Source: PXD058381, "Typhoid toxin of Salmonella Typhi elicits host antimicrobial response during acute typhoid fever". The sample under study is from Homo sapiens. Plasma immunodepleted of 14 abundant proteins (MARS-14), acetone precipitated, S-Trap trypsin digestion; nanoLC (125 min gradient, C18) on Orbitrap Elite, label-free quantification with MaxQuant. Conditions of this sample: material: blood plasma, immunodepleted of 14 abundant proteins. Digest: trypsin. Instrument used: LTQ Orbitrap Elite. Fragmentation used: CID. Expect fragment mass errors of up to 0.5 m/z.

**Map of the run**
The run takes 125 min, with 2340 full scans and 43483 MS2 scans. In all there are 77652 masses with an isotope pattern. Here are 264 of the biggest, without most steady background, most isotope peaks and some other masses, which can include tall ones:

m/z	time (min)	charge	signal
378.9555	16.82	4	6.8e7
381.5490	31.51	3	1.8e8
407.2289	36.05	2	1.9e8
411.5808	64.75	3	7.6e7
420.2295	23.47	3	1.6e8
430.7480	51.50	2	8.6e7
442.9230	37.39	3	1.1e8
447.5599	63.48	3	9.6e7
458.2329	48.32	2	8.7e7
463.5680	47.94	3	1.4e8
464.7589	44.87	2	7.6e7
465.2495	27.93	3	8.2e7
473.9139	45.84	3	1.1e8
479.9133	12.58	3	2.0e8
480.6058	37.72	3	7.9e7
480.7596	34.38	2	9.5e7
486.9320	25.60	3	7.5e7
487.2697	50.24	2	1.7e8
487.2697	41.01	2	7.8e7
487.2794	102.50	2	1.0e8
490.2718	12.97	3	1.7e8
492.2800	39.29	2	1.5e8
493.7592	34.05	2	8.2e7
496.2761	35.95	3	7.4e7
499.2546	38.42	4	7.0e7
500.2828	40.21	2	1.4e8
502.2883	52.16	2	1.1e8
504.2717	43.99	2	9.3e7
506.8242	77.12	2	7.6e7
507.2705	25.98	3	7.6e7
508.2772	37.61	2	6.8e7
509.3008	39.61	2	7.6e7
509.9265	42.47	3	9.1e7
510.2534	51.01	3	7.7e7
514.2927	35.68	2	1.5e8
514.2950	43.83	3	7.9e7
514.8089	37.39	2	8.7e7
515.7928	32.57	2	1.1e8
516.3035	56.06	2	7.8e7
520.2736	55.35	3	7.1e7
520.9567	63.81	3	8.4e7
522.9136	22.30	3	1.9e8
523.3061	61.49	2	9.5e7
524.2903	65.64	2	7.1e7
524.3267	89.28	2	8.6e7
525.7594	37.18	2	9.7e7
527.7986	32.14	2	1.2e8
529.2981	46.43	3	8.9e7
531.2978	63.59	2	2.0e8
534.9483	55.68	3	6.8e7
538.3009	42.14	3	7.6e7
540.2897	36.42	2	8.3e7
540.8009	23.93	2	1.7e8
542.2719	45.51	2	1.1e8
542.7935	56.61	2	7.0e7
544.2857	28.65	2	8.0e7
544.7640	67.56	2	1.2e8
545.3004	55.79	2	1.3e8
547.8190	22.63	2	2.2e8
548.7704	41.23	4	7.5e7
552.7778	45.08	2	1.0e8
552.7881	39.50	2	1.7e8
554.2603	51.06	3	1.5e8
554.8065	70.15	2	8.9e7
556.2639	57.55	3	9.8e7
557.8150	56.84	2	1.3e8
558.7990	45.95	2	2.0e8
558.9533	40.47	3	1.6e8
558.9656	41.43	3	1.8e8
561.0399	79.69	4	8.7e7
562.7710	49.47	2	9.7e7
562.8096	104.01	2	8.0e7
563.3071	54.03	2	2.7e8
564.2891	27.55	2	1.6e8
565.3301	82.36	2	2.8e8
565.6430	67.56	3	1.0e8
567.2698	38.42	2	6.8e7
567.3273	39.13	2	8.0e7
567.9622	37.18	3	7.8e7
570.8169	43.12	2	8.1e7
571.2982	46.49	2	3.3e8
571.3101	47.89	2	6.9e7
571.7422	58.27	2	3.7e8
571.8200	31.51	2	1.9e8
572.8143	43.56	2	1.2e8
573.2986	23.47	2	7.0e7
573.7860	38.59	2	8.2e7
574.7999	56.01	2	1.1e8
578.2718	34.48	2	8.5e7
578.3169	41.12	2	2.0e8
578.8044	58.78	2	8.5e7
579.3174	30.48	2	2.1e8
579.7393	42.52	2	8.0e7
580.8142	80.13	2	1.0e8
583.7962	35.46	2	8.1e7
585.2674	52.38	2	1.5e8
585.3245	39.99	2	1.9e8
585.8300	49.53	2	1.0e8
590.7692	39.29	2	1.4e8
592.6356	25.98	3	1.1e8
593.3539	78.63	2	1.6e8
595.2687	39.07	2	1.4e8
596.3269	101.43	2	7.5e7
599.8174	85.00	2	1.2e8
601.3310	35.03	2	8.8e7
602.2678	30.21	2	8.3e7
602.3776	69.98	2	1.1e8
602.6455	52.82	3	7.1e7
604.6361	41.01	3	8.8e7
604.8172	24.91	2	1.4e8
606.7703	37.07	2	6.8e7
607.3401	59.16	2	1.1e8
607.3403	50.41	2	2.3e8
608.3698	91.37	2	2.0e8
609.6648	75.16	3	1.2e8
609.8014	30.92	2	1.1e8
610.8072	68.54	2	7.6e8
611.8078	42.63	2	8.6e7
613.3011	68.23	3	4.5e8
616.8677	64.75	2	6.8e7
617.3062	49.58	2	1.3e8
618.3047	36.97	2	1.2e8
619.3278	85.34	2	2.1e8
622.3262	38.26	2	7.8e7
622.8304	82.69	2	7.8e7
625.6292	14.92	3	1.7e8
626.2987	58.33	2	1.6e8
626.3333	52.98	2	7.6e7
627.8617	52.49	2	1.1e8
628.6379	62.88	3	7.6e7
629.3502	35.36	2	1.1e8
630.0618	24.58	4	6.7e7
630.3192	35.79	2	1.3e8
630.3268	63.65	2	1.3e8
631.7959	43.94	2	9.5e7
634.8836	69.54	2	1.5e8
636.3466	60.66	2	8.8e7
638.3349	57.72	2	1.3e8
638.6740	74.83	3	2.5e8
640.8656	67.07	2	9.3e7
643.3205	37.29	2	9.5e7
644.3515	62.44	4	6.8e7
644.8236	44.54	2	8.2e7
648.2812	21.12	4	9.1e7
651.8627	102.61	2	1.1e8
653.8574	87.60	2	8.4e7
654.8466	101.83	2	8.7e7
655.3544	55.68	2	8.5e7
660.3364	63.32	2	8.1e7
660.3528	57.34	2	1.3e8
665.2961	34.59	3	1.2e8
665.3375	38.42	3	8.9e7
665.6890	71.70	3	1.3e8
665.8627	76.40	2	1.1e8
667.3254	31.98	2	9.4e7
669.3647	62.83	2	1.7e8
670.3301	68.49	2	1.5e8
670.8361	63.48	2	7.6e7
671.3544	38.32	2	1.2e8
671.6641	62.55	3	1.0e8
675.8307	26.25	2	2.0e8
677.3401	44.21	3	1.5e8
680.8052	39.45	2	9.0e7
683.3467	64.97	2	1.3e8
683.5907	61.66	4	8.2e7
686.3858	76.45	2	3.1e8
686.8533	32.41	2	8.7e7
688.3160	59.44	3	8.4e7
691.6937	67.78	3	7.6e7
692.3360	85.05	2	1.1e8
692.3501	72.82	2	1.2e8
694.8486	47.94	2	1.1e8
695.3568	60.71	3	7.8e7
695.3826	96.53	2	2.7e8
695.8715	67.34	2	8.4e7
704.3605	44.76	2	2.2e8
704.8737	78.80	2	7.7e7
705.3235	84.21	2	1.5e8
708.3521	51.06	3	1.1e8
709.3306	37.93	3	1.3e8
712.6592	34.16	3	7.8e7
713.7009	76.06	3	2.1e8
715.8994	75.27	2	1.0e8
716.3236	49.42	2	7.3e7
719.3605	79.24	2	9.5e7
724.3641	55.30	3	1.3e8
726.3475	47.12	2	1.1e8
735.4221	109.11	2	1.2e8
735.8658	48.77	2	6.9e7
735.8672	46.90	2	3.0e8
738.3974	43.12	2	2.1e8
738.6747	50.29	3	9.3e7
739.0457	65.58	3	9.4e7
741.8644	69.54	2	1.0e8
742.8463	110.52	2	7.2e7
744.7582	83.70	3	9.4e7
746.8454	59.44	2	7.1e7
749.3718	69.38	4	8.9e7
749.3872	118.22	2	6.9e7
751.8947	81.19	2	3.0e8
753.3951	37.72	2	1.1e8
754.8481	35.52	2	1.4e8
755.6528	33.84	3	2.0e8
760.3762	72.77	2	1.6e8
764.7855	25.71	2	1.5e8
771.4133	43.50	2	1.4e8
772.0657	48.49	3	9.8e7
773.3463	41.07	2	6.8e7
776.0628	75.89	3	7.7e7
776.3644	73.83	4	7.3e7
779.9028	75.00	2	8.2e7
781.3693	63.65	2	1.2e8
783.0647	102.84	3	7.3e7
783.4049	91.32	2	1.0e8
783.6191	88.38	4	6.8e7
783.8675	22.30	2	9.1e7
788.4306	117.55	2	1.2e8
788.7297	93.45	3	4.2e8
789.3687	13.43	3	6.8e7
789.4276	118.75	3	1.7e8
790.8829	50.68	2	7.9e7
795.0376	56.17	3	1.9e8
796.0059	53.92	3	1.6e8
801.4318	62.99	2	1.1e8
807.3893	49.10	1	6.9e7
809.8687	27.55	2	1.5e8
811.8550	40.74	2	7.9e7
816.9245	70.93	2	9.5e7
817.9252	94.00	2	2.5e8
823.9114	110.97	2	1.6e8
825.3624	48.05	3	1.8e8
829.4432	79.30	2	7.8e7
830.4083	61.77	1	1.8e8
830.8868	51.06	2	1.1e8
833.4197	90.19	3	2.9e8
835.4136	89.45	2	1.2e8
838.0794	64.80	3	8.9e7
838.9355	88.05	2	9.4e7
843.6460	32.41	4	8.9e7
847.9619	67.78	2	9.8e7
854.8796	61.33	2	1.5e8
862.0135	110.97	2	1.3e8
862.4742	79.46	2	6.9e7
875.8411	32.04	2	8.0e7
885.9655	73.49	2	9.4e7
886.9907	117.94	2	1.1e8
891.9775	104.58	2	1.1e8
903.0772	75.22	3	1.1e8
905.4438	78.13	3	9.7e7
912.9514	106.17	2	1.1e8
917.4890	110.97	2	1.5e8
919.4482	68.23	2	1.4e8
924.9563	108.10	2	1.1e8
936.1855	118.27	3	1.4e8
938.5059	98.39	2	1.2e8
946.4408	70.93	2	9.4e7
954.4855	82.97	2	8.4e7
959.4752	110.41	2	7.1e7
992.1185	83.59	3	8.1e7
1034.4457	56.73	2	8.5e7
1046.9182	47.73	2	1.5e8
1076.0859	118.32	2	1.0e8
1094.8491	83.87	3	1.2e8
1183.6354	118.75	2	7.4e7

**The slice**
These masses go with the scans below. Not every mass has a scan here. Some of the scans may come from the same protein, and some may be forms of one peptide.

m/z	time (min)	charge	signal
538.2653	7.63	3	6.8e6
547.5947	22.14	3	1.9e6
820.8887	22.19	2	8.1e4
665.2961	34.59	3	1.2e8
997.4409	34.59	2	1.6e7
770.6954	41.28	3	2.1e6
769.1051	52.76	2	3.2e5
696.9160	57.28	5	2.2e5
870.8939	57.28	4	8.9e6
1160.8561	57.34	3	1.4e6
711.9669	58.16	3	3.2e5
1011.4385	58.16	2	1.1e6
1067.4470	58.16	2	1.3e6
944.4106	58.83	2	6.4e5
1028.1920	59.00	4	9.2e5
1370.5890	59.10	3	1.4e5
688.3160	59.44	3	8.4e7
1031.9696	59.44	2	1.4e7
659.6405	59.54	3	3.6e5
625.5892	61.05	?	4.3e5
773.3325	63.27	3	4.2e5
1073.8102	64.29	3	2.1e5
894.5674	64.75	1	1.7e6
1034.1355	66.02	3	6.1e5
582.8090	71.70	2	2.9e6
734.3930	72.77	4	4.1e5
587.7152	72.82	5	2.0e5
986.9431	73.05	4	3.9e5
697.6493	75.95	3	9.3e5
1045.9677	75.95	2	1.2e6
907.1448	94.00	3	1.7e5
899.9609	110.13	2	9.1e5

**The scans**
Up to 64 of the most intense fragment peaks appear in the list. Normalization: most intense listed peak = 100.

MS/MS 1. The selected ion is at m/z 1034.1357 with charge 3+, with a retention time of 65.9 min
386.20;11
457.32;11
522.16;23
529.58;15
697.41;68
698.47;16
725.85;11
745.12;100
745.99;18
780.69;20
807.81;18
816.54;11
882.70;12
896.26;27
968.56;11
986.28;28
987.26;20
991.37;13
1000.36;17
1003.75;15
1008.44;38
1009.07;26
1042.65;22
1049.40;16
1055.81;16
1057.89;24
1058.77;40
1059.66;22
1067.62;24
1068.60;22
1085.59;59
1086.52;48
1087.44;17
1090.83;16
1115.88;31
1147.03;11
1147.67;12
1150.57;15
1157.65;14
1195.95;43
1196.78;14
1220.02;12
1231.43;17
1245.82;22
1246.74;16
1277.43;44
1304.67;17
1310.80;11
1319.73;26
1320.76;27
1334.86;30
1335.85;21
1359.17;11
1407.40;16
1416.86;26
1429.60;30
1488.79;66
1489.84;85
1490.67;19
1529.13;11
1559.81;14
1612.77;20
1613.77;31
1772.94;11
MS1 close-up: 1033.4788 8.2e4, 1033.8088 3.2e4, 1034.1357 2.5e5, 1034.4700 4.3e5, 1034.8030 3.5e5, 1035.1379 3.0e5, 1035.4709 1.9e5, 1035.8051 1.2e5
ID: [+27.9949]-KLYDYC[+57.0215]DVPQC[+57.0215]AAPSFDC[+57.0215]GKPQVEPK (more likely than not, 70%) / K[+27.9949]LYDYC[+57.0215]DVPQC[+57.0215]AAPSFDC[+57.0215]GKPQVEPK (less likely, 5%)
The doubt is over which residue is modified.
Fragment annotation (first sequence): y6 (697.41), y6 M+1 (698.47), y13++ (745.12), y14++ (780.69), y8 (882.70), y16++ (896.26), y18++ (1008.44), y9 (1042.65), b8 (1085.59), b8 M+1 (1086.52), y20++ (1115.88), y10 (1157.65), y21++ (1195.95), y22++ (1277.43), y11 (1304.67), y23++ (1334.86), y24-H2O++ (1407.40), b24++ (1429.60), y13 (1488.79), y14 (1559.81), b13 (1612.77)

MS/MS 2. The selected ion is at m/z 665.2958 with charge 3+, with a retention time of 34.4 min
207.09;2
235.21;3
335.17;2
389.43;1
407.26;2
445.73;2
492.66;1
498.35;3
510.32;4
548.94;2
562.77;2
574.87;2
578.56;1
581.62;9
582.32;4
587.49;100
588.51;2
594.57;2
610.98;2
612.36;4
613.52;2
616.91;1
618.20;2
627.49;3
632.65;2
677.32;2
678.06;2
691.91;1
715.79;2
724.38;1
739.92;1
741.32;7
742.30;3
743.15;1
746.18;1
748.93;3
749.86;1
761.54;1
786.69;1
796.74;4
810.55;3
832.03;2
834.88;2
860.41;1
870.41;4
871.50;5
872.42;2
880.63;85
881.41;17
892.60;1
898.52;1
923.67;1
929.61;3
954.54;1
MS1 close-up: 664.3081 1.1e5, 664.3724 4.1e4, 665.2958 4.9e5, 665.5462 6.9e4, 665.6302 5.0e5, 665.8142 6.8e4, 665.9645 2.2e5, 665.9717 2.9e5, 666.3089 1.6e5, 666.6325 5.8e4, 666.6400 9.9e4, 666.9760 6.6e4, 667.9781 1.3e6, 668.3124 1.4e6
ID: FSPATHPSEGLEENYC[+57.0215]R (almost certain, 99%)
Fragment annotation: b2 (235.21), y3 (498.35), y15-H2O+++ (581.62), y15+++ (587.49), y4 (612.36), y4 M+1 (613.52), b12++ (627.49), y5 (741.32), y5 M+1 (742.30), b14++ (748.93), y6 (870.41), y15-H2O++ (871.50), y15++ (880.63), b9 (954.54)

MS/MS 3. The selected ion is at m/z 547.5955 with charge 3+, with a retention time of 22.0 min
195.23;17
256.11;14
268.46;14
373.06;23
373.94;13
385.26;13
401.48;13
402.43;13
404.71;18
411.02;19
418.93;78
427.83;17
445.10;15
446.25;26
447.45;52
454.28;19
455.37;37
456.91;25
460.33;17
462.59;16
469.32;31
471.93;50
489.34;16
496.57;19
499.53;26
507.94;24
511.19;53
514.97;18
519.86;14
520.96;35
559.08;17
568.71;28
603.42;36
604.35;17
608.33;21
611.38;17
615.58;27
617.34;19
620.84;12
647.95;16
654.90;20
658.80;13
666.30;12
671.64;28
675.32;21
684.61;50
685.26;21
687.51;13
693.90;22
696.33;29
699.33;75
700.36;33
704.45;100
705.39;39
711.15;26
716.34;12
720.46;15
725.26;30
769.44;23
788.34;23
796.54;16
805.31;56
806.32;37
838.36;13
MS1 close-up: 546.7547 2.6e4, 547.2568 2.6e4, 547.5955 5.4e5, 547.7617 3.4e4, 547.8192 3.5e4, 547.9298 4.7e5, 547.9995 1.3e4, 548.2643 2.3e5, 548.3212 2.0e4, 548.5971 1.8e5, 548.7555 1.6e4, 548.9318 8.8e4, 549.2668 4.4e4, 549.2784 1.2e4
ID: [+27.9949]-RAPWC[+57.0215]HTTNSQVR (about even, 55%)
Fragment annotation: b2 (256.11), y3-NH3 or b9+++ (385.26), y3 (402.43), b6++ (418.93), b7++ (469.32), y8++ (471.93), y4 (489.34), b8++ (519.86), y5 (603.42), y5 M+1 (604.35), b11++ (684.61), b5 (699.33), b5 M+1 (700.36), y6 (704.45), y6 M+1 (705.39), y7 (805.31), y7 M+1 (806.32)

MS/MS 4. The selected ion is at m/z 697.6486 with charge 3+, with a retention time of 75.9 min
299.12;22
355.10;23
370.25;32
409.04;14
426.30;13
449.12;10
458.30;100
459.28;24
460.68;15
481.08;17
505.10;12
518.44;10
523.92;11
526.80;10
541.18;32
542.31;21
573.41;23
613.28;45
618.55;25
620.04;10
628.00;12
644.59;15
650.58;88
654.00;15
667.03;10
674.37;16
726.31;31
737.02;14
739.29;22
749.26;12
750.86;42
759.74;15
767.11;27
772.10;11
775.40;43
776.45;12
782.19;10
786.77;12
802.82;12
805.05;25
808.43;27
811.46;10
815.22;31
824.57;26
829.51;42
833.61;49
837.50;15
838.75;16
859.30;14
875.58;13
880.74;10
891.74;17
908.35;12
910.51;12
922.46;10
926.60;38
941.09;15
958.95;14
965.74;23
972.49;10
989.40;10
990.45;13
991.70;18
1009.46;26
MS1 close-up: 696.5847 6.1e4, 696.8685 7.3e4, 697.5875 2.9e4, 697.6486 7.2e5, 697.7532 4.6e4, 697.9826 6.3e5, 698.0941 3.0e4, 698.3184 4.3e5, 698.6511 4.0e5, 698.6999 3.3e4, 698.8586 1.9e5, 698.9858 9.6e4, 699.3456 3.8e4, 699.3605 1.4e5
ID: [+27.9949]-NPDADKGPWC[+57.0215]FTTDPSVR (highly likely, 85%)
Fragment annotation: b3 (355.10), y4 (458.30), y4 M+1 (459.28), b5 (541.18), y5 (573.41), y17+++ (650.58), y6 (674.37), b7 (726.31), b13-H2O++ (750.86), b13++ (759.74), y7 (775.40), y7 M+1 (776.45), y14++ (833.61), y8 (922.46), y16++ (926.60), b17++ (958.95), b9 (1009.46)

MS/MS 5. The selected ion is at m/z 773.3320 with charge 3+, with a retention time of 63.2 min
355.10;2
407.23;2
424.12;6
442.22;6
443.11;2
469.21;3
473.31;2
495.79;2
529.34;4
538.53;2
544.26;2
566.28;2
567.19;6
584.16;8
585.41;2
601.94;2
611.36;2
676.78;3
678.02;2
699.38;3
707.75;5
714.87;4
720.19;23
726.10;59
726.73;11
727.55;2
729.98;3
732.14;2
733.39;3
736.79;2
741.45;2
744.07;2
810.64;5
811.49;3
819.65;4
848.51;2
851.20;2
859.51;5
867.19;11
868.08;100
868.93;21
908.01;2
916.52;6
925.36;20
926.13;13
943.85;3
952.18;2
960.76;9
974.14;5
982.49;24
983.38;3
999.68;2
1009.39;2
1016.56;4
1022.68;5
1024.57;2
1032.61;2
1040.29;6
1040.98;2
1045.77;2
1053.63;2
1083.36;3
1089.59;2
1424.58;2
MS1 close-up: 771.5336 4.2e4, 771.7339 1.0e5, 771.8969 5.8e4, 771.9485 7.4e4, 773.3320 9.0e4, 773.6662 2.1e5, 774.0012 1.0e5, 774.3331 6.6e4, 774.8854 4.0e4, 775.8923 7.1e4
ID: [+27.9949]-NPDNDPQGPWC[+57.0215]YTTDPEKR (more likely than not, 80%)
Fragment annotation: b3 (355.10), b4 (469.21), b9-H2O++ (473.31), y4 (529.34), b5-NH3 (567.19), b5 (584.16), y18-H2O+++ (720.19), y18+++ (726.10), y11++ (726.73), b12++ (736.79), y13++ (819.65), y14++ (868.08), y15++ (925.36), b16++ (943.85), y16++ (982.49), y17++ (1040.29)

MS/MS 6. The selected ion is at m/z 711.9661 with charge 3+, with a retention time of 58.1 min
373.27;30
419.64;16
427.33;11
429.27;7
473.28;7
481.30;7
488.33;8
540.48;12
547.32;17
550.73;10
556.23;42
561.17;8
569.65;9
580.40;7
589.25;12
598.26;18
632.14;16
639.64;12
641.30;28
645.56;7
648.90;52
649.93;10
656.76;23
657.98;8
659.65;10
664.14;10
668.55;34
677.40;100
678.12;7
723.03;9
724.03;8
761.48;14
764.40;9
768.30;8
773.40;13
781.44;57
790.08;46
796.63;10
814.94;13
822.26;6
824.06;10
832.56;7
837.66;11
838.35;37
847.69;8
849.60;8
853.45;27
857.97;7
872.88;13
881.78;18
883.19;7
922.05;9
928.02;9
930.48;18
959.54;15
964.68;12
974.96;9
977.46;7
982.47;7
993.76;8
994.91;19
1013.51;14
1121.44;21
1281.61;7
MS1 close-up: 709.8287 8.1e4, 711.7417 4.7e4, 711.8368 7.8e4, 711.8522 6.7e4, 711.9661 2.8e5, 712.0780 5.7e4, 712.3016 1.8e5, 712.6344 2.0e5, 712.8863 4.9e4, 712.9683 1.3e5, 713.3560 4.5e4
ID: NPDNDPQGPWC[+57.0215]YTTDPEK (almost certain, 99%)
Fragment annotation: y3 (373.27), y7++ (427.33), y4 (488.33), b5 (556.23), b10++ (561.17), y5 (589.25), b11++ (641.30), y10++ (648.90), y11-H2O++ (668.55), y11++ (677.40), b12++ (723.03), b13-H2O++ or b7-NH3 (764.40), b13++ (773.40), b7 (781.44), y13++ (790.08), b14-H2O++ (814.94), b14++ (824.06), b8 (838.35), y14++ (847.69), y7 (853.45), y8 (1013.51), b10 (1121.44), b11 (1281.61)

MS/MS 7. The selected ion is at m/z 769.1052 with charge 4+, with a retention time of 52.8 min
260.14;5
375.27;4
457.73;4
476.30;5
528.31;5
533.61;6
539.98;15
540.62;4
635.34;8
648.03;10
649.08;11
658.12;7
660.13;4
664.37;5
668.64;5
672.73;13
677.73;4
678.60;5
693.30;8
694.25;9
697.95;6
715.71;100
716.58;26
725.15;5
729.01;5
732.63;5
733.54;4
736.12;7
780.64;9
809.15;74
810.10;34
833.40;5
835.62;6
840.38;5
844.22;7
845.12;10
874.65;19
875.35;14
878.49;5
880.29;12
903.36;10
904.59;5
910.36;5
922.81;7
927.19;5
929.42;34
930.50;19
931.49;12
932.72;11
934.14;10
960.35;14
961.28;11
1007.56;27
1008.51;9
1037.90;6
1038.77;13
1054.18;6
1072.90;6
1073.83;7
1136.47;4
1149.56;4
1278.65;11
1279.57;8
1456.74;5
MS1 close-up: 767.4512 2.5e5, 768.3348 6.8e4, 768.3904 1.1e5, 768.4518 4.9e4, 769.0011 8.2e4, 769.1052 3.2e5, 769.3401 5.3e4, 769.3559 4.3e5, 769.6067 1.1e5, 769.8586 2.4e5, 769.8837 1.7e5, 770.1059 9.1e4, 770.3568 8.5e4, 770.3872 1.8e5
ID: LYDYC[+57.0215]DVPQC[+57.0215]AAPSFDC[+57.0215]GKPQVEPKK picked at isotope +1 (highly likely, 90%)
Fragment annotation: y14+++ (539.98), b11++ (693.30), y19+++ (715.71), y14++ (809.15), y16++ (880.29), b7 (929.42), b7 M+1 (930.50), y17++ (960.35), b9-H2O (1136.47), b12 (1456.74)

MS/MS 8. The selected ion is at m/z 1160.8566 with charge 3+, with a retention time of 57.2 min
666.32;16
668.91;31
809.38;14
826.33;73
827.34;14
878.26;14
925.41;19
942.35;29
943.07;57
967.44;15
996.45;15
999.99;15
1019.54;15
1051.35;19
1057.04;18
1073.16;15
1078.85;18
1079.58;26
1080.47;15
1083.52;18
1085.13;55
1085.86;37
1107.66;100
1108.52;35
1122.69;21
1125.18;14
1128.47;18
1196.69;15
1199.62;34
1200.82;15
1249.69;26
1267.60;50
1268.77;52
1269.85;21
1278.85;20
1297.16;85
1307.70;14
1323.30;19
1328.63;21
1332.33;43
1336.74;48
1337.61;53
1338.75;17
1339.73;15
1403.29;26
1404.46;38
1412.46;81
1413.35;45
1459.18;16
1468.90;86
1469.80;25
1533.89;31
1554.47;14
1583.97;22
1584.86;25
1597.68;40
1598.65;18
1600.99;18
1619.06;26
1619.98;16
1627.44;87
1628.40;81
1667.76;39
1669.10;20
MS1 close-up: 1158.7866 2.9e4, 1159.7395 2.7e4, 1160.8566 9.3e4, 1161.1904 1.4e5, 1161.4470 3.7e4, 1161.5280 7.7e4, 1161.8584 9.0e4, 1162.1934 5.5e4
ID: VQSTELC[+57.0215]AGHLAGGTDSC[+57.0215]QGDSGGPLVC[+57.0215]FEKDK (almost certain, 99%)
Fragment annotation: y5 (666.32), y12++ (668.91), y6-NH3 (809.38), y6 (826.33), y6 M+1 (827.34), y7 (925.41), y17++ (942.35), y18++ (999.99), b21++ (1073.16), y20++ (1078.85), b10 (1083.52), y31+++ (1085.13), y21++ (1107.66), b11 (1196.69), y23++ (1199.62), y11 (1249.69), b12 (1267.60), b26++ (1278.85), y26-H2O++ (1323.30), y26++ (1332.33), y12 (1336.74), y27-H2O++ (1403.29), y27++ (1412.46), y28++ (1468.90), y30++ (1583.97), b16 (1597.68), b16 M+1 (1598.65), y31++ (1627.44), b32++ (1667.76)

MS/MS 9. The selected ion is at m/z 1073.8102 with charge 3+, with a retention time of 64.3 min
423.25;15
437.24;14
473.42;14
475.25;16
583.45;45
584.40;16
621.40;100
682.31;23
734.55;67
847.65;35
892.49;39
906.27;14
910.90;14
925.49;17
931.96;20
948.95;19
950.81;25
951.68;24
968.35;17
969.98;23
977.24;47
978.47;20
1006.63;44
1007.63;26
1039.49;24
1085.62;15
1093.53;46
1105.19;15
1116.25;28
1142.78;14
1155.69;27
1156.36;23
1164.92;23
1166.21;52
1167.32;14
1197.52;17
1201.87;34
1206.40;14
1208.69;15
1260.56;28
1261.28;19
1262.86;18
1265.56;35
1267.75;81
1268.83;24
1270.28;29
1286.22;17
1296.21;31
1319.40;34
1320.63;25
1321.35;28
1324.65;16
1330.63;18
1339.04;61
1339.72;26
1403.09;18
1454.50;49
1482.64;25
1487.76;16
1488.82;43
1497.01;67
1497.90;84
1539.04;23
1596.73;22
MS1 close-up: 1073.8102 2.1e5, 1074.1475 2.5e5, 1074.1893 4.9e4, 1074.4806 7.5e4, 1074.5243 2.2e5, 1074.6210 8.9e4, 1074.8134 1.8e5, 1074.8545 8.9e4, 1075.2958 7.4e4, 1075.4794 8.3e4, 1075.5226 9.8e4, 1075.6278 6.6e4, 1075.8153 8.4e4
Against scan 8, the neutral mass is about 261.14 Da lighter. Shared peaks include scan 8's b12. Moved by the same mass, divided by the ion's charge: scan 8's y21++ to 977.24 (y19++ here), y26++ to 1201.87 (y24++ here), y31++ to 1497.01 (y29++ here).
ID: VQSTELC[+57.0215]AGHLAGGTD[-18.0106]SC[+57.0215]QGDSGGPLVC[+57.0215]FEK (about even, 55%) / VQSTELC[+57.0215]AGHLAGGT[-18.0106]DSC[+57.0215]QGDSGGPLVC[+57.0215]FEK (less likely, 20%) / VQSTELC[+57.0215]AGHLAGGTDS[-18.0106]C[+57.0215]QGDSGGPLVC[+57.0215]FEK (less likely, 10%)
The doubt is over which residue is modified.
Fragment annotation (first sequence): y3 (423.25), y4 (583.45), y4 M+1 (584.40), y5 (682.31), y7 (892.49), y19++ (977.24), y9 or b20++ (1006.63), y10 (1093.53), b24-H2O++ (1155.69), b24++ (1164.92), y23++ (1166.21), y24++ (1201.87), y11 (1208.69), y12 (1265.56), b12 (1267.75), b12 M+1 (1268.83), b27++ (1319.40), b13 (1324.65), y27++ (1403.09), b15 (1482.64), y29-H2O++ (1487.76), y29++ (1497.01)

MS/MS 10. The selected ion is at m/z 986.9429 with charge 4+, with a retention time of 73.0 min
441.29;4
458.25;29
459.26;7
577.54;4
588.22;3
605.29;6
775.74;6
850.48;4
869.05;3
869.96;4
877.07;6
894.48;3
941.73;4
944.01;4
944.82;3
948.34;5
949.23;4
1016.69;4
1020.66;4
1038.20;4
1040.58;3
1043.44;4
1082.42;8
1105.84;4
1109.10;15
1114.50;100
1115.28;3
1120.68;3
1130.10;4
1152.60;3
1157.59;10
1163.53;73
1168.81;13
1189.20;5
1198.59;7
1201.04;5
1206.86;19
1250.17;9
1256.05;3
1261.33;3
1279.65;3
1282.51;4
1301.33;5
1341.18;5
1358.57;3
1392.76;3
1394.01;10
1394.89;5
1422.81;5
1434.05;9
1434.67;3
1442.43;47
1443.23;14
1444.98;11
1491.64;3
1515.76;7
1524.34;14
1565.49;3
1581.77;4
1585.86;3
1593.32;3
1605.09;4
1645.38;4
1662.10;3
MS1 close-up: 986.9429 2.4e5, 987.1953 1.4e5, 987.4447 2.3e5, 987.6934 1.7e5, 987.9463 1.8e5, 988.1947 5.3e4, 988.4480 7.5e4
ID: TPENYPNAGLTMNYC[+57.0215]RNPDADKGPWC[+57.0215]FTTDPSVR (highly likely, 90%)
Fragment annotation: y4-NH3 (441.29), y4 (458.25), y4 M+1 (459.26), b5-NH3 (588.22), b5 (605.29), y15++ (869.05), b10-NH3 (1040.58), y9 (1082.42), y29+++ (1114.50), b30-H2O+++ or b30-NH3+++ (1157.59), b30+++ (1163.53), y30+++ (1168.81), y31+++ (1206.86), y23++ (1394.01), y12 (1422.81), y24++ (1444.98), y27++ (1565.49), b27++ (1585.86)

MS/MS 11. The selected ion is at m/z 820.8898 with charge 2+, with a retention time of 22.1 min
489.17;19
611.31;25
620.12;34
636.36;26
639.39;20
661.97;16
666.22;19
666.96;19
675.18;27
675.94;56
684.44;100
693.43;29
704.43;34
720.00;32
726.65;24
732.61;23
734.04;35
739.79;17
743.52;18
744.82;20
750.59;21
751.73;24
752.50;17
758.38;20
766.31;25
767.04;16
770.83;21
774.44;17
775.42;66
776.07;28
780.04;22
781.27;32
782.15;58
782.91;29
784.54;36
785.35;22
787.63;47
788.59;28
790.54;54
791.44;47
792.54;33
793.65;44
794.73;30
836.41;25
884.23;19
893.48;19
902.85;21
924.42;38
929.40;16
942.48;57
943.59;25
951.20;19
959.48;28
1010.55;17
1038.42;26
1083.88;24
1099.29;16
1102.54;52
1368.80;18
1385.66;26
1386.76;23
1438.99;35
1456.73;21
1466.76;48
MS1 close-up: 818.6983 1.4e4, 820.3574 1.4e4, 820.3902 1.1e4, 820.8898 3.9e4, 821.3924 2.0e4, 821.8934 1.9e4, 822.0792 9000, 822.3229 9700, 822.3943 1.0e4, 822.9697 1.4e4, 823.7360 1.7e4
ID: [+27.9949]-RAPWC[+57.0215]HTTNSQVR (highly likely, 85%)
Fragment annotation: y4 (489.17), b11++ or y11-H2O++ (684.44), y11++ (693.43), y6 (704.43), b12++ (734.04), b6 (836.41), y8 (942.48), y8 M+1 (943.59), b8 (1038.42), y9 (1102.54), y11 (1385.66), y11 M+1 (1386.76), y12 (1456.73), b12 (1466.76)

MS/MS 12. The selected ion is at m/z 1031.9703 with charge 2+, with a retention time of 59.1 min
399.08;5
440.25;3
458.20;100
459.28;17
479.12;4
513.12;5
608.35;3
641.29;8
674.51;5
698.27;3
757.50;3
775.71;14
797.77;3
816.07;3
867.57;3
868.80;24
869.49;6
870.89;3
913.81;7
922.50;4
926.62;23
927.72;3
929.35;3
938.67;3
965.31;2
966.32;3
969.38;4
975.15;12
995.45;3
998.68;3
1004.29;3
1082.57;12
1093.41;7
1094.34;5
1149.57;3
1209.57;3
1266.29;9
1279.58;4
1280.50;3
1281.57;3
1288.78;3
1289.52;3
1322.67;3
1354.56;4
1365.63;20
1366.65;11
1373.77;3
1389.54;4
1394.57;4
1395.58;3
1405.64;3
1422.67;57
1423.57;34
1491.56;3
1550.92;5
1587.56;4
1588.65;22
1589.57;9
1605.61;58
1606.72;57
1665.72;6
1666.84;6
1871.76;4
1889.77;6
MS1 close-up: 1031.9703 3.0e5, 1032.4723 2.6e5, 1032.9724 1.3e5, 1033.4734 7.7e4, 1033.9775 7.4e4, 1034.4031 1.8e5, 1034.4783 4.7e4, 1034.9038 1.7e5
Against scan 4, this peptide measures about 28.00 Da lighter. Recurring here: scan 4's y4, y8 and y16++. Moved by the same mass: scan 4's b5 to 513.12, b7 to 698.27.
ID: NPDADKGPWC[+57.0215]FTTDPSVR (almost certain, 99%)
Fragment annotation: y4-H2O (440.25), y4 (458.20), y4 M+1 (459.28), b5 (513.12), b6 (641.29), b7 (698.27), y7-H2O (757.50), y13++ or y7 (775.71), y15++ (868.80), y8 (922.50), y16++ (926.62), y17++ (975.15), y9 (1082.57), y11 (1365.63), y11 M+1 (1366.65), b12 (1389.54), y12-NH3 (1405.64), y12 (1422.67), y12 M+1 (1423.57), y13 (1550.92), b14-H2O (1587.56), b14-NH3 (1588.65), b14-NH3 M+1 (1589.57), b14 (1605.61), b14 M+1 (1606.72), y14 (1665.72), y14 M+1 (1666.84), b17-NH3 (1871.76)

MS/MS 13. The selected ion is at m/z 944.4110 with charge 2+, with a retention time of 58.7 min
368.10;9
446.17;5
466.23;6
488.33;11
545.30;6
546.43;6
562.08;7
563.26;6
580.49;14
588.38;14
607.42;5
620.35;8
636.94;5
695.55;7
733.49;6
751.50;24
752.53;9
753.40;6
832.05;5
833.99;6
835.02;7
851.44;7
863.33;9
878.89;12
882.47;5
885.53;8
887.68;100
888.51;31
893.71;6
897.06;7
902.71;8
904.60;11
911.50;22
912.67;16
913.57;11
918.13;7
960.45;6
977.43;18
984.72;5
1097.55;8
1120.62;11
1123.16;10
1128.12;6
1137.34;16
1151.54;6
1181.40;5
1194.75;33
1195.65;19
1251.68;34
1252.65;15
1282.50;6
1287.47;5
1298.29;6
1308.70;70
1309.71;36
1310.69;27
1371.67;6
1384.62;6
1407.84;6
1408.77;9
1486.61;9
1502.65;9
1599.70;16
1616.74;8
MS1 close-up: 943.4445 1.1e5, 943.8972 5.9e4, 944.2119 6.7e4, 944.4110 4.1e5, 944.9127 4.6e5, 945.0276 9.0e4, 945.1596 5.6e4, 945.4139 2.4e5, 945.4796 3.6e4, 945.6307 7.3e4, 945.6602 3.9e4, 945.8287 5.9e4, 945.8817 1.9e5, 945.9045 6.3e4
ID: NPDGD[-18.0106]VGGPWC[+57.0215]YTTNPR (about even, 45%) / NPD[-18.0106]GDVGGPWC[+57.0215]YTTNPR (about even, 40%)
The doubt is over which residue is modified.
Fragment annotation (first sequence): b6 (580.49), y5 (588.38), b7-NH3 (620.35), y12-H2O++ (695.55), y6-H2O (733.49), y6 (751.50), y6 M+1 (752.53), y16++ (887.68), y7 (911.50), y7 M+1 (912.67), b10-NH3 (960.45), b10 (977.43), y8 (1097.55), y9 (1194.75), y9 M+1 (1195.65), y10 (1251.68), y10 M+1 (1252.65), b12-H2O (1282.50), y11 (1308.70), y11 M+1 (1309.71), b13-NH3 (1384.62), y12 (1407.84), b14 (1502.65), b15-NH3 (1599.70), b15 (1616.74)

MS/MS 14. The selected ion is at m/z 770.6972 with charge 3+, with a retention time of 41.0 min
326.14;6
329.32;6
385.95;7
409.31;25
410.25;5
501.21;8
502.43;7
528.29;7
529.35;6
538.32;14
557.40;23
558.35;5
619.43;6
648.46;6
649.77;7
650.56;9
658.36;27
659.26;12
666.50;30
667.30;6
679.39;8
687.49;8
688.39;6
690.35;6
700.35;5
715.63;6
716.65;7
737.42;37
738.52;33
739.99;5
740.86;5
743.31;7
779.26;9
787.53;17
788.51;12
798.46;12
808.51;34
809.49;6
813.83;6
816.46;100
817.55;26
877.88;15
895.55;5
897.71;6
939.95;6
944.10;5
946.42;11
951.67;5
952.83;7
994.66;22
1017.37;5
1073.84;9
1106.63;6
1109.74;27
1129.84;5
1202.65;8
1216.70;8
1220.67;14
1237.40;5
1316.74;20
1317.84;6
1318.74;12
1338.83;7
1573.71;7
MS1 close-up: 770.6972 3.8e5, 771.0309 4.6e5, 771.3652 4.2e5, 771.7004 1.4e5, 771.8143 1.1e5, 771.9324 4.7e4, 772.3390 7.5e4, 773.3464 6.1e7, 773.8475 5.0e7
ID: [+27.9949]-RATTVTGTPC[+57.0215]QDWAAQEPHR (more likely than not, 80%) / RATT[+27.9949]VTGTPC[+57.0215]QDWAAQEPHR (less likely, 5%)
The doubt is over which residue is modified.
Fragment annotation (first sequence): a3 (329.32), y3 (409.31), y3 M+1 (410.25), y4 (538.32), b5 (557.40), b5 M+1 (558.35), y10++ (619.43), y5-H2O (648.46), b6 (658.36), b6 M+1 (659.26), y5 (666.50), y5 M+1 (667.30), a7 (687.49), y11-H2O++ (690.35), b7 (715.63), y6 (737.42), b14++ (787.53), y13++ or b8-H2O (798.46), y7 (808.51), y7 M+1 (809.49), b8 (816.46), b8 M+1 (817.55), y15++ or b16-H2O++ (877.88), b9-H2O (895.55), b17++ (951.67), y8 (994.66), b10 (1073.84), y9 (1109.74), y10-NH3 (1220.67), b12 (1316.74), b12 M+1 (1317.84), b14 (1573.71)

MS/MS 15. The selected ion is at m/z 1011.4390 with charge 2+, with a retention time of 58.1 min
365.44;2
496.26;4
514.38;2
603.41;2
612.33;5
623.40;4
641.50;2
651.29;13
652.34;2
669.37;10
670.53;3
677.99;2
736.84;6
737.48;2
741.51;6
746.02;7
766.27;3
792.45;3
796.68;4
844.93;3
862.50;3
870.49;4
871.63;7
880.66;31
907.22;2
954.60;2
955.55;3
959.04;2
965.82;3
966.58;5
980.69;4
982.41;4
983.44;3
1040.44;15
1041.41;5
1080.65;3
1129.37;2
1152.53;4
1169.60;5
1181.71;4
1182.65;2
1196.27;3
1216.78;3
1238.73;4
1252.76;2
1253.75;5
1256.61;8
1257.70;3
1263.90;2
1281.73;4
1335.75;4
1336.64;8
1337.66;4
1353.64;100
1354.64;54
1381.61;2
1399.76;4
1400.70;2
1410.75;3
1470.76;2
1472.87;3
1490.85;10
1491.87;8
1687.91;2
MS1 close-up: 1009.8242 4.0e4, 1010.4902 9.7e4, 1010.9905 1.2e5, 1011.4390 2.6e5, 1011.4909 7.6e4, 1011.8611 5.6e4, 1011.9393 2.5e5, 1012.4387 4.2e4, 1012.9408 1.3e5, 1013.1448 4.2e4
Compared with scan 2, the neutral mass is about 28.00 Da heavier. Shared peaks include that scan's y4, y5, y6 and y15++. Shifted by that mass: that scan's b9 to 982.41.
ID: [+27.9949]-FSPATHPSEGLEENYC[+57.0215]R (more likely than not, 70%) / FS[+27.9949]PATHPSEGLEENYC[+57.0215]R (less likely, 15%)
The doubt is over which residue is modified.
Fragment annotation (first sequence): b5-H2O (514.38), y4 (612.33), b6-H2O (651.29), b6-H2O M+1 (652.34), b6 (669.37), b6 M+1 (670.53), y5 (741.51), y12++ (746.02), b7 (766.27), y6 (870.49), y15++ (880.66), y7-NH3 (966.58), b9 (982.41), y8 (1040.44), y8 M+1 (1041.41), y9 (1169.60), a12 (1253.75), y10 (1256.61), y10 M+1 (1257.70), b12 (1281.73), y11-H2O (1335.75), y11-NH3 (1336.64), y11-NH3 M+1 (1337.66), y11 (1353.64), y11 M+1 (1354.64), b13 (1410.75), y12 (1490.85), y12 M+1 (1491.87), b15 (1687.91)

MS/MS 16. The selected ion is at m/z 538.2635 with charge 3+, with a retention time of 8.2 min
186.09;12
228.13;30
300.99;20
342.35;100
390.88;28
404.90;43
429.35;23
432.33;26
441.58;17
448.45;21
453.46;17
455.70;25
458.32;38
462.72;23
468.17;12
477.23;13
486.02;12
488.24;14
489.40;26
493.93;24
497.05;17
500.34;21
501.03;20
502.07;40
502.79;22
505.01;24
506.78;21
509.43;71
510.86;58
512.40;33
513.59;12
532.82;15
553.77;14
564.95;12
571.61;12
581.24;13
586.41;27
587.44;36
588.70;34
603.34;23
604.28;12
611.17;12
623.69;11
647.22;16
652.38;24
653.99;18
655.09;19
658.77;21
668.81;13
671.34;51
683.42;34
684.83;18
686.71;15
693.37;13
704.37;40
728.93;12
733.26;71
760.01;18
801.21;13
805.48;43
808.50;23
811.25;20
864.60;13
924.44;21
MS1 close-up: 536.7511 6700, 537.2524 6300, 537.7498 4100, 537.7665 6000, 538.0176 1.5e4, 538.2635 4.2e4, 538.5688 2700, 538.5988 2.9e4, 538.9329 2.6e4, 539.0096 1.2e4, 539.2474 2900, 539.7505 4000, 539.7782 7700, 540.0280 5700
Against scan 11, the neutral mass is about 28.00 Da lighter. Shared peaks include scan 11's y4, y6 and y11++.
ID: RAPWC[+57.0215]HTTNSQVR (almost certain, 99%)
Fragment annotation: b2 (228.13), b6++ (404.90), b7++ (455.70), y4 (489.40), y5 (603.34), y5 M+1 (604.28), b5 (671.34), y11++ (693.37), y6 (704.37), y12++ (728.93), y7 (805.48)

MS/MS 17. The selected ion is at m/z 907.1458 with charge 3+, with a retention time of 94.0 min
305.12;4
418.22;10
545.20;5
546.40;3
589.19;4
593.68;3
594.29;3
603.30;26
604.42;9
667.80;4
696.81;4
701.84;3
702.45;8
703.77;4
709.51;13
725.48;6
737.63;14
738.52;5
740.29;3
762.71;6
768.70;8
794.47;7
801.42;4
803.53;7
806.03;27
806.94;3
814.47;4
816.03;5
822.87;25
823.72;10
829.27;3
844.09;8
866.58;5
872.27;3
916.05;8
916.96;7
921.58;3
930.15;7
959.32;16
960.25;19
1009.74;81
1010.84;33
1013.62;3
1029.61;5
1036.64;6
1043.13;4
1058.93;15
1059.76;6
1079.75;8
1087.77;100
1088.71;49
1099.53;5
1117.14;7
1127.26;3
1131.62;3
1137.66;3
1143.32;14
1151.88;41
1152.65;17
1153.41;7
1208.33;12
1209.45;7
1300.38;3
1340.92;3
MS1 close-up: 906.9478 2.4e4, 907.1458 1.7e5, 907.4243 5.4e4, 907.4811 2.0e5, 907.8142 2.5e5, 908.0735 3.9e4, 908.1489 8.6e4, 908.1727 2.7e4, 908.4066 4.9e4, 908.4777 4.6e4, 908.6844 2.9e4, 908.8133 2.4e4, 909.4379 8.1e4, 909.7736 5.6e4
ID: [+27.9949]-YILQGVTSWGLGC[+57.0215]ARPNKPGVYVR (about even, 40%)
Fragment annotation: b2 (305.12), b3 (418.22), b5 (603.30), b5 M+1 (604.42), b6 (702.45), y13++ (737.63), y7-NH3 (801.42), b7 (803.53), y22+++ (806.03), y15++ (822.87), y17++ (959.32), y18++ (1009.74), y9 (1029.61), y19++ (1058.93), y20++ (1087.77), y21++ (1151.88), y22++ (1208.33)

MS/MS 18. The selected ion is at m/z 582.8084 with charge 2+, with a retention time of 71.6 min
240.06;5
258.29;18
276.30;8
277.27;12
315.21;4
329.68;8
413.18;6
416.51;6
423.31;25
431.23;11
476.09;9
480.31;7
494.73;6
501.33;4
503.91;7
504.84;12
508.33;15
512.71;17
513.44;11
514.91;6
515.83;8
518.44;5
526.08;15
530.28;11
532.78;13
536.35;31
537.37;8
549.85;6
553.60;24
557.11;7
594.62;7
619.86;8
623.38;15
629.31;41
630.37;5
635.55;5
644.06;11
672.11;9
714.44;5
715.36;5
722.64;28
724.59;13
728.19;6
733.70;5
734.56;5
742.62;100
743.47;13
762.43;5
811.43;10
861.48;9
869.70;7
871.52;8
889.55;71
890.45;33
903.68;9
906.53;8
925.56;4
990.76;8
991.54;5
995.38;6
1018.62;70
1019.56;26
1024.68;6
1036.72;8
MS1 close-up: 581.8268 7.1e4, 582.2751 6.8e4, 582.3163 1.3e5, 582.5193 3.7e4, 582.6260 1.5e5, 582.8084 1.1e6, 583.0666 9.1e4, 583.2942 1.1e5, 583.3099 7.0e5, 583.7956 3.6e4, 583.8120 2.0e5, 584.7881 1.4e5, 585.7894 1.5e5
ID: [+27.9949]-MRDVVLFEK (highly likely, 85%)
Fragment annotation: y2-H2O (258.29), y2 (276.30), b3-H2O (413.18), y3 (423.31), b3 (431.23), y4-H2O (518.44), b4 (530.28), y4 (536.35), y4 M+1 (537.37), b5 (629.31), b5 M+1 (630.37), y5 (635.55), a6 (714.44), y6 (734.56), b6 (742.62), b6 M+1 (743.47), a7 (861.48), b7-H2O (871.52), b7 (889.55), b7 M+1 (890.45), b8 (1018.62), b8 M+1 (1019.56)

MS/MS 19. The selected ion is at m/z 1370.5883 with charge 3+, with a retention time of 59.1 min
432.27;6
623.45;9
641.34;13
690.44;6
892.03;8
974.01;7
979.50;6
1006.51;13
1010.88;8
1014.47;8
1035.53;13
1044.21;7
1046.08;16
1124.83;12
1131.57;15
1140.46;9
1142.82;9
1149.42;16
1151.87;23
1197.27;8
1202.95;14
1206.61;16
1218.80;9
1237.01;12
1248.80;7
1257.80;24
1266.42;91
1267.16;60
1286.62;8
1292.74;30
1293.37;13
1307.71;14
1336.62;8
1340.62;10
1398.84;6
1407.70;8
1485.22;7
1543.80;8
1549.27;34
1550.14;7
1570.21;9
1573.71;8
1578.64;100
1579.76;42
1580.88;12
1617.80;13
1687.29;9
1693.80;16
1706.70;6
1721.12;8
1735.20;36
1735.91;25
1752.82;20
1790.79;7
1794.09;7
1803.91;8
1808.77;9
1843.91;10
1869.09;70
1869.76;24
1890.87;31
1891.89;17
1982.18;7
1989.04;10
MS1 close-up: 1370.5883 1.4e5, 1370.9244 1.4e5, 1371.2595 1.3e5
ID: FSPATHPSEGLEENYC[+57.0215]RNPDN[+0.9840]DPQGPWC[+57.0215]YTTDPEK (less likely, 30%) / FSPATHPSEGLEENYC[+57.0215]RNPDNDPQ[+0.9840]GPWC[+57.0215]YTTDPEK (less likely, 30%) / FSPATHPSEGLEENYC[+57.0215]RN[+0.9840]PDNDPQGPWC[+57.0215]YTTDPEK (less likely, 20%)
The doubt is over which residue is modified.
Fragment annotation (first sequence): b6 (641.34), y6 (690.44), b17-H2O++ (979.50), y17++ (1010.88), y28+++ or b11 (1124.83), b20++ (1151.87), y30+++ (1202.95), b22-H2O++ (1257.80), b22++ (1266.42), y33+++ (1292.74), y21++ (1307.71), y11-NH3 (1336.62), b25-H2O++ (1398.84), b25++ (1407.70), b27++ (1549.27), y13 (1578.64), y13 M+1 (1579.76), y14 (1693.80), y29++ (1735.20), y15-H2O (1790.79), y30++ (1803.91), y15 (1808.77), b32++ (1869.09)

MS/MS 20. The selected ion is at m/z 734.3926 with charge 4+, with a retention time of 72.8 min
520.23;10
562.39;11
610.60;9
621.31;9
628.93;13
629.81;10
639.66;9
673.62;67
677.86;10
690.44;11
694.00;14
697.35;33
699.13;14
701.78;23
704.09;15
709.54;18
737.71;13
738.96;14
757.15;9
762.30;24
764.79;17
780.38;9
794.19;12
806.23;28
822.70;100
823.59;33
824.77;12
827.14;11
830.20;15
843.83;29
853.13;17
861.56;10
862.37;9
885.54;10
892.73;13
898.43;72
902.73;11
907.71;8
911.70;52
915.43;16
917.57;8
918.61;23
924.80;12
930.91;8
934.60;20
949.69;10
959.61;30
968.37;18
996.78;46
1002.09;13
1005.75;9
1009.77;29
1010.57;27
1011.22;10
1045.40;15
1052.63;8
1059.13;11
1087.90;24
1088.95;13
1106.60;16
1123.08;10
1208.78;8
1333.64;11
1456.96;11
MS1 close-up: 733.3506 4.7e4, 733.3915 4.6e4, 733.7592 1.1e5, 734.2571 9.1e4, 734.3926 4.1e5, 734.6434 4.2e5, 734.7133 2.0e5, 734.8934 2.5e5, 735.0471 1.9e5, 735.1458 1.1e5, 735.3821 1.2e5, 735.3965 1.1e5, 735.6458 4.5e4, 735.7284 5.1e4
ID: DKYILQGVTSWGLGC[+57.0215]ARPNKPGVYVR (almost certain, 99%)
Fragment annotation: b4 (520.23), y11++ (628.93), y18+++ (673.62), y6 (690.44), y13++ (737.71), y14++ (794.19), y15++ (822.70), y16++ or y8-NH3 (915.43), b8 (917.57), b18++ (1002.09), y18++ (1009.77), y19++ or b19++ (1059.13), y20++ (1087.90), b20++ (1123.08)

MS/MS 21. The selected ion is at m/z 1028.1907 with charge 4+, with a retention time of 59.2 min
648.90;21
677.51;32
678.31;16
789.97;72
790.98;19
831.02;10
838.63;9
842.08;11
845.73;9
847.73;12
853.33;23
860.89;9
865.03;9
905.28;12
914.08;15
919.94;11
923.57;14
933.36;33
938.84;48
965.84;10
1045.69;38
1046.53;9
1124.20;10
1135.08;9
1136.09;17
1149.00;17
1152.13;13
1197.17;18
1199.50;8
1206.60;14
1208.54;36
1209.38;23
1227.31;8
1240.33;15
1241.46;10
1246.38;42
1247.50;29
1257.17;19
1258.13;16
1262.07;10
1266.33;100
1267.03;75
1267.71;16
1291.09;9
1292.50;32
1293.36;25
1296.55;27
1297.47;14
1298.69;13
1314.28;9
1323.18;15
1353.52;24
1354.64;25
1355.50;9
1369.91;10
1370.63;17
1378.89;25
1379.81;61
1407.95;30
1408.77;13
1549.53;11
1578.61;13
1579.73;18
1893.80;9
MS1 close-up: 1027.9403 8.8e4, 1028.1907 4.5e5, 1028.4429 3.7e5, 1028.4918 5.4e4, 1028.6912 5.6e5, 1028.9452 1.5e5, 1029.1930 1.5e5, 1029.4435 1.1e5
ID: FSPATHPSEGLEENYC[+57.0215]RNPDNDPQGPWC[+57.0215]YTTDPEK picked at isotope +1 (more likely than not, 65%) / FSPATHPSEGLEEN[+0.9840]YC[+57.0215]RNPDNDPQGPWC[+57.0215]YTTDPEK (less likely, 10%) / FSPATHPSEGLEENYC[+57.0215]RN[+0.9840]PDNDPQGPWC[+57.0215]YTTDPEK (less likely, 5%)
Fragment annotation (first sequence): y10++ (648.90), y11++ (677.51), y13++ (789.97), y7 (853.33), b25+++ (938.84), b18++ (1045.69), y9 (1199.50), b21++ (1208.54), b32+++ (1246.38), b22-H2O++ (1257.17), b22++ (1266.33), y33+++ (1292.50), y10 (1296.55), y10 M+1 (1297.47), y11 (1353.52), b24++ (1378.89), y25++ (1549.53), y13 (1578.61)

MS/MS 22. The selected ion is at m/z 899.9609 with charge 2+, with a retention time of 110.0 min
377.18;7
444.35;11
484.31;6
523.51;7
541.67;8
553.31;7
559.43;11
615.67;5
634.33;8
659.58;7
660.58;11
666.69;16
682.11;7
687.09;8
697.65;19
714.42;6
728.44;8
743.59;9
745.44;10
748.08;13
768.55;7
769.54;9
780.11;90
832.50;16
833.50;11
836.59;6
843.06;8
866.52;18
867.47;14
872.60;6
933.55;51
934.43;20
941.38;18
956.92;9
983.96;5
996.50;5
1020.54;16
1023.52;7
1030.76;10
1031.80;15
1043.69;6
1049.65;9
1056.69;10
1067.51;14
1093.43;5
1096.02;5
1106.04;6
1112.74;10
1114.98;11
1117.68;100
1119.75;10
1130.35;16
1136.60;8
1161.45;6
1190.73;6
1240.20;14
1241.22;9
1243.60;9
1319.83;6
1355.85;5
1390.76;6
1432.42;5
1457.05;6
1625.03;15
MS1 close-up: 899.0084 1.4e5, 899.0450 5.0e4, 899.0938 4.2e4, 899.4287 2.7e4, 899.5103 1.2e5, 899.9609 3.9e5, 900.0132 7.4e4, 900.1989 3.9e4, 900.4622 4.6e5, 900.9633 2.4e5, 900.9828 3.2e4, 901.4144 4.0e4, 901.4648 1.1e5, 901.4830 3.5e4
ID: [+27.9949]-VIPAC[+57.0215]LPSPNYVVADR (highly likely, 90%)
Fragment annotation: y5 (559.43), y12-H2O++ (687.09), y14++ (780.11), b8 (866.52), y8 (933.55), y8 M+1 (934.43), y9 (1020.54), a10 (1049.65), y10 (1117.68), y12 (1390.76)

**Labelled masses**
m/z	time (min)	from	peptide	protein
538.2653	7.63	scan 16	RAPWC[+57.0215]HTTNSQVR	PLG
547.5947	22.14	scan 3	[+27.9949]-RAPWC[+57.0215]HTTNSQVR (uncertain)	PLG, if the peptide is right
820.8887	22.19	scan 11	[+27.9949]-RAPWC[+57.0215]HTTNSQVR	PLG
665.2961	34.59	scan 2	FSPATHPSEGLEENYC[+57.0215]R	PLG
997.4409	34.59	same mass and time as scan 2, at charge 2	FSPATHPSEGLEENYC[+57.0215]R	PLG
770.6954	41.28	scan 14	[+27.9949]-RATTVTGTPC[+57.0215]QDWAAQEPHR (site uncertain)	PLG
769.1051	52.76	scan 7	LYDYC[+57.0215]DVPQC[+57.0215]AAPSFDC[+57.0215]GKPQVEPKK picked at isotope +1	PLG
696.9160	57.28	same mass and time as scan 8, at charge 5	VQSTELC[+57.0215]AGHLAGGTDSC[+57.0215]QGDSGGPLVC[+57.0215]FEKDK	PLG
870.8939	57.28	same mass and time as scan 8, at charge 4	VQSTELC[+57.0215]AGHLAGGTDSC[+57.0215]QGDSGGPLVC[+57.0215]FEKDK	PLG
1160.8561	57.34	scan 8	VQSTELC[+57.0215]AGHLAGGTDSC[+57.0215]QGDSGGPLVC[+57.0215]FEKDK	PLG
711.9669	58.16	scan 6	NPDNDPQGPWC[+57.0215]YTTDPEK	PLG
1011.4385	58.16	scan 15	[+27.9949]-FSPATHPSEGLEENYC[+57.0215]R (site uncertain)	PLG
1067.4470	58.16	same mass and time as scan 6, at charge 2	NPDNDPQGPWC[+57.0215]YTTDPEK	PLG
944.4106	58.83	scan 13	NPDGD[-18.0106]VGGPWC[+57.0215]YTTNPR (site uncertain)	PLG
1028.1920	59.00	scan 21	FSPATHPSEGLEENYC[+57.0215]RNPDNDPQGPWC[+57.0215]YTTDPEK picked at isotope +1 (uncertain)	PLG, if the peptide is right
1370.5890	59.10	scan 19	FSPATHPSEGLEENYC[+57.0215]RNPDN[+0.9840]DPQGPWC[+57.0215]YTTDPEK (only a guess)	PLG, if the peptide is right
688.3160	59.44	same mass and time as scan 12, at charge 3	NPDADKGPWC[+57.0215]FTTDPSVR	PLG
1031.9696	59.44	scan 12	NPDADKGPWC[+57.0215]FTTDPSVR	PLG
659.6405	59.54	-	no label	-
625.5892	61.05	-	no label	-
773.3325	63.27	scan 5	[+27.9949]-NPDNDPQGPWC[+57.0215]YTTDPEKR (uncertain)	PLG, if the peptide is right
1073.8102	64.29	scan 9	VQSTELC[+57.0215]AGHLAGGTD[-18.0106]SC[+57.0215]QGDSGGPLVC[+57.0215]FEK (site uncertain)	PLG
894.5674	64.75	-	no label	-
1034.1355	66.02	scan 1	[+27.9949]-KLYDYC[+57.0215]DVPQC[+57.0215]AAPSFDC[+57.0215]GKPQVEPK (uncertain)	PLG, if the peptide is right
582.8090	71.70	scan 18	[+27.9949]-MRDVVLFEK	PLG (or a close relative)
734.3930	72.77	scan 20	DKYILQGVTSWGLGC[+57.0215]ARPNKPGVYVR	PLG
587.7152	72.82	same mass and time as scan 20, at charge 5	DKYILQGVTSWGLGC[+57.0215]ARPNKPGVYVR	PLG
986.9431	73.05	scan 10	TPENYPNAGLTMNYC[+57.0215]RNPDADKGPWC[+57.0215]FTTDPSVR	PLG
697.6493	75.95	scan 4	[+27.9949]-NPDADKGPWC[+57.0215]FTTDPSVR	PLG
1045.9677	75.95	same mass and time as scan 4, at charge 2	[+27.9949]-NPDADKGPWC[+57.0215]FTTDPSVR	PLG
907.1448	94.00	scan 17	[+27.9949]-YILQGVTSWGLGC[+57.0215]ARPNKPGVYVR (only a guess)	PLG, if the peptide is right
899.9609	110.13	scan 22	[+27.9949]-VIPAC[+57.0215]LPSPNYVVADR	PLG

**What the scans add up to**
- Scans 2, 4, 6, 7, 8, 9, 10, 11, 12, 13, 14, 15, 16, 18, 20 and 22: 13 peptides of Plasminogen (PLG, P00747). These scans cover residues 88-96, 137-171, 331-343, 412-445, 493-512, 533-549, 551-576, 681-696 and 739-795 of its 810 residues. 1 of the peptides could also come from a close relative. Scans 1, 3, 5, 17, 19 and 21 may belong here too.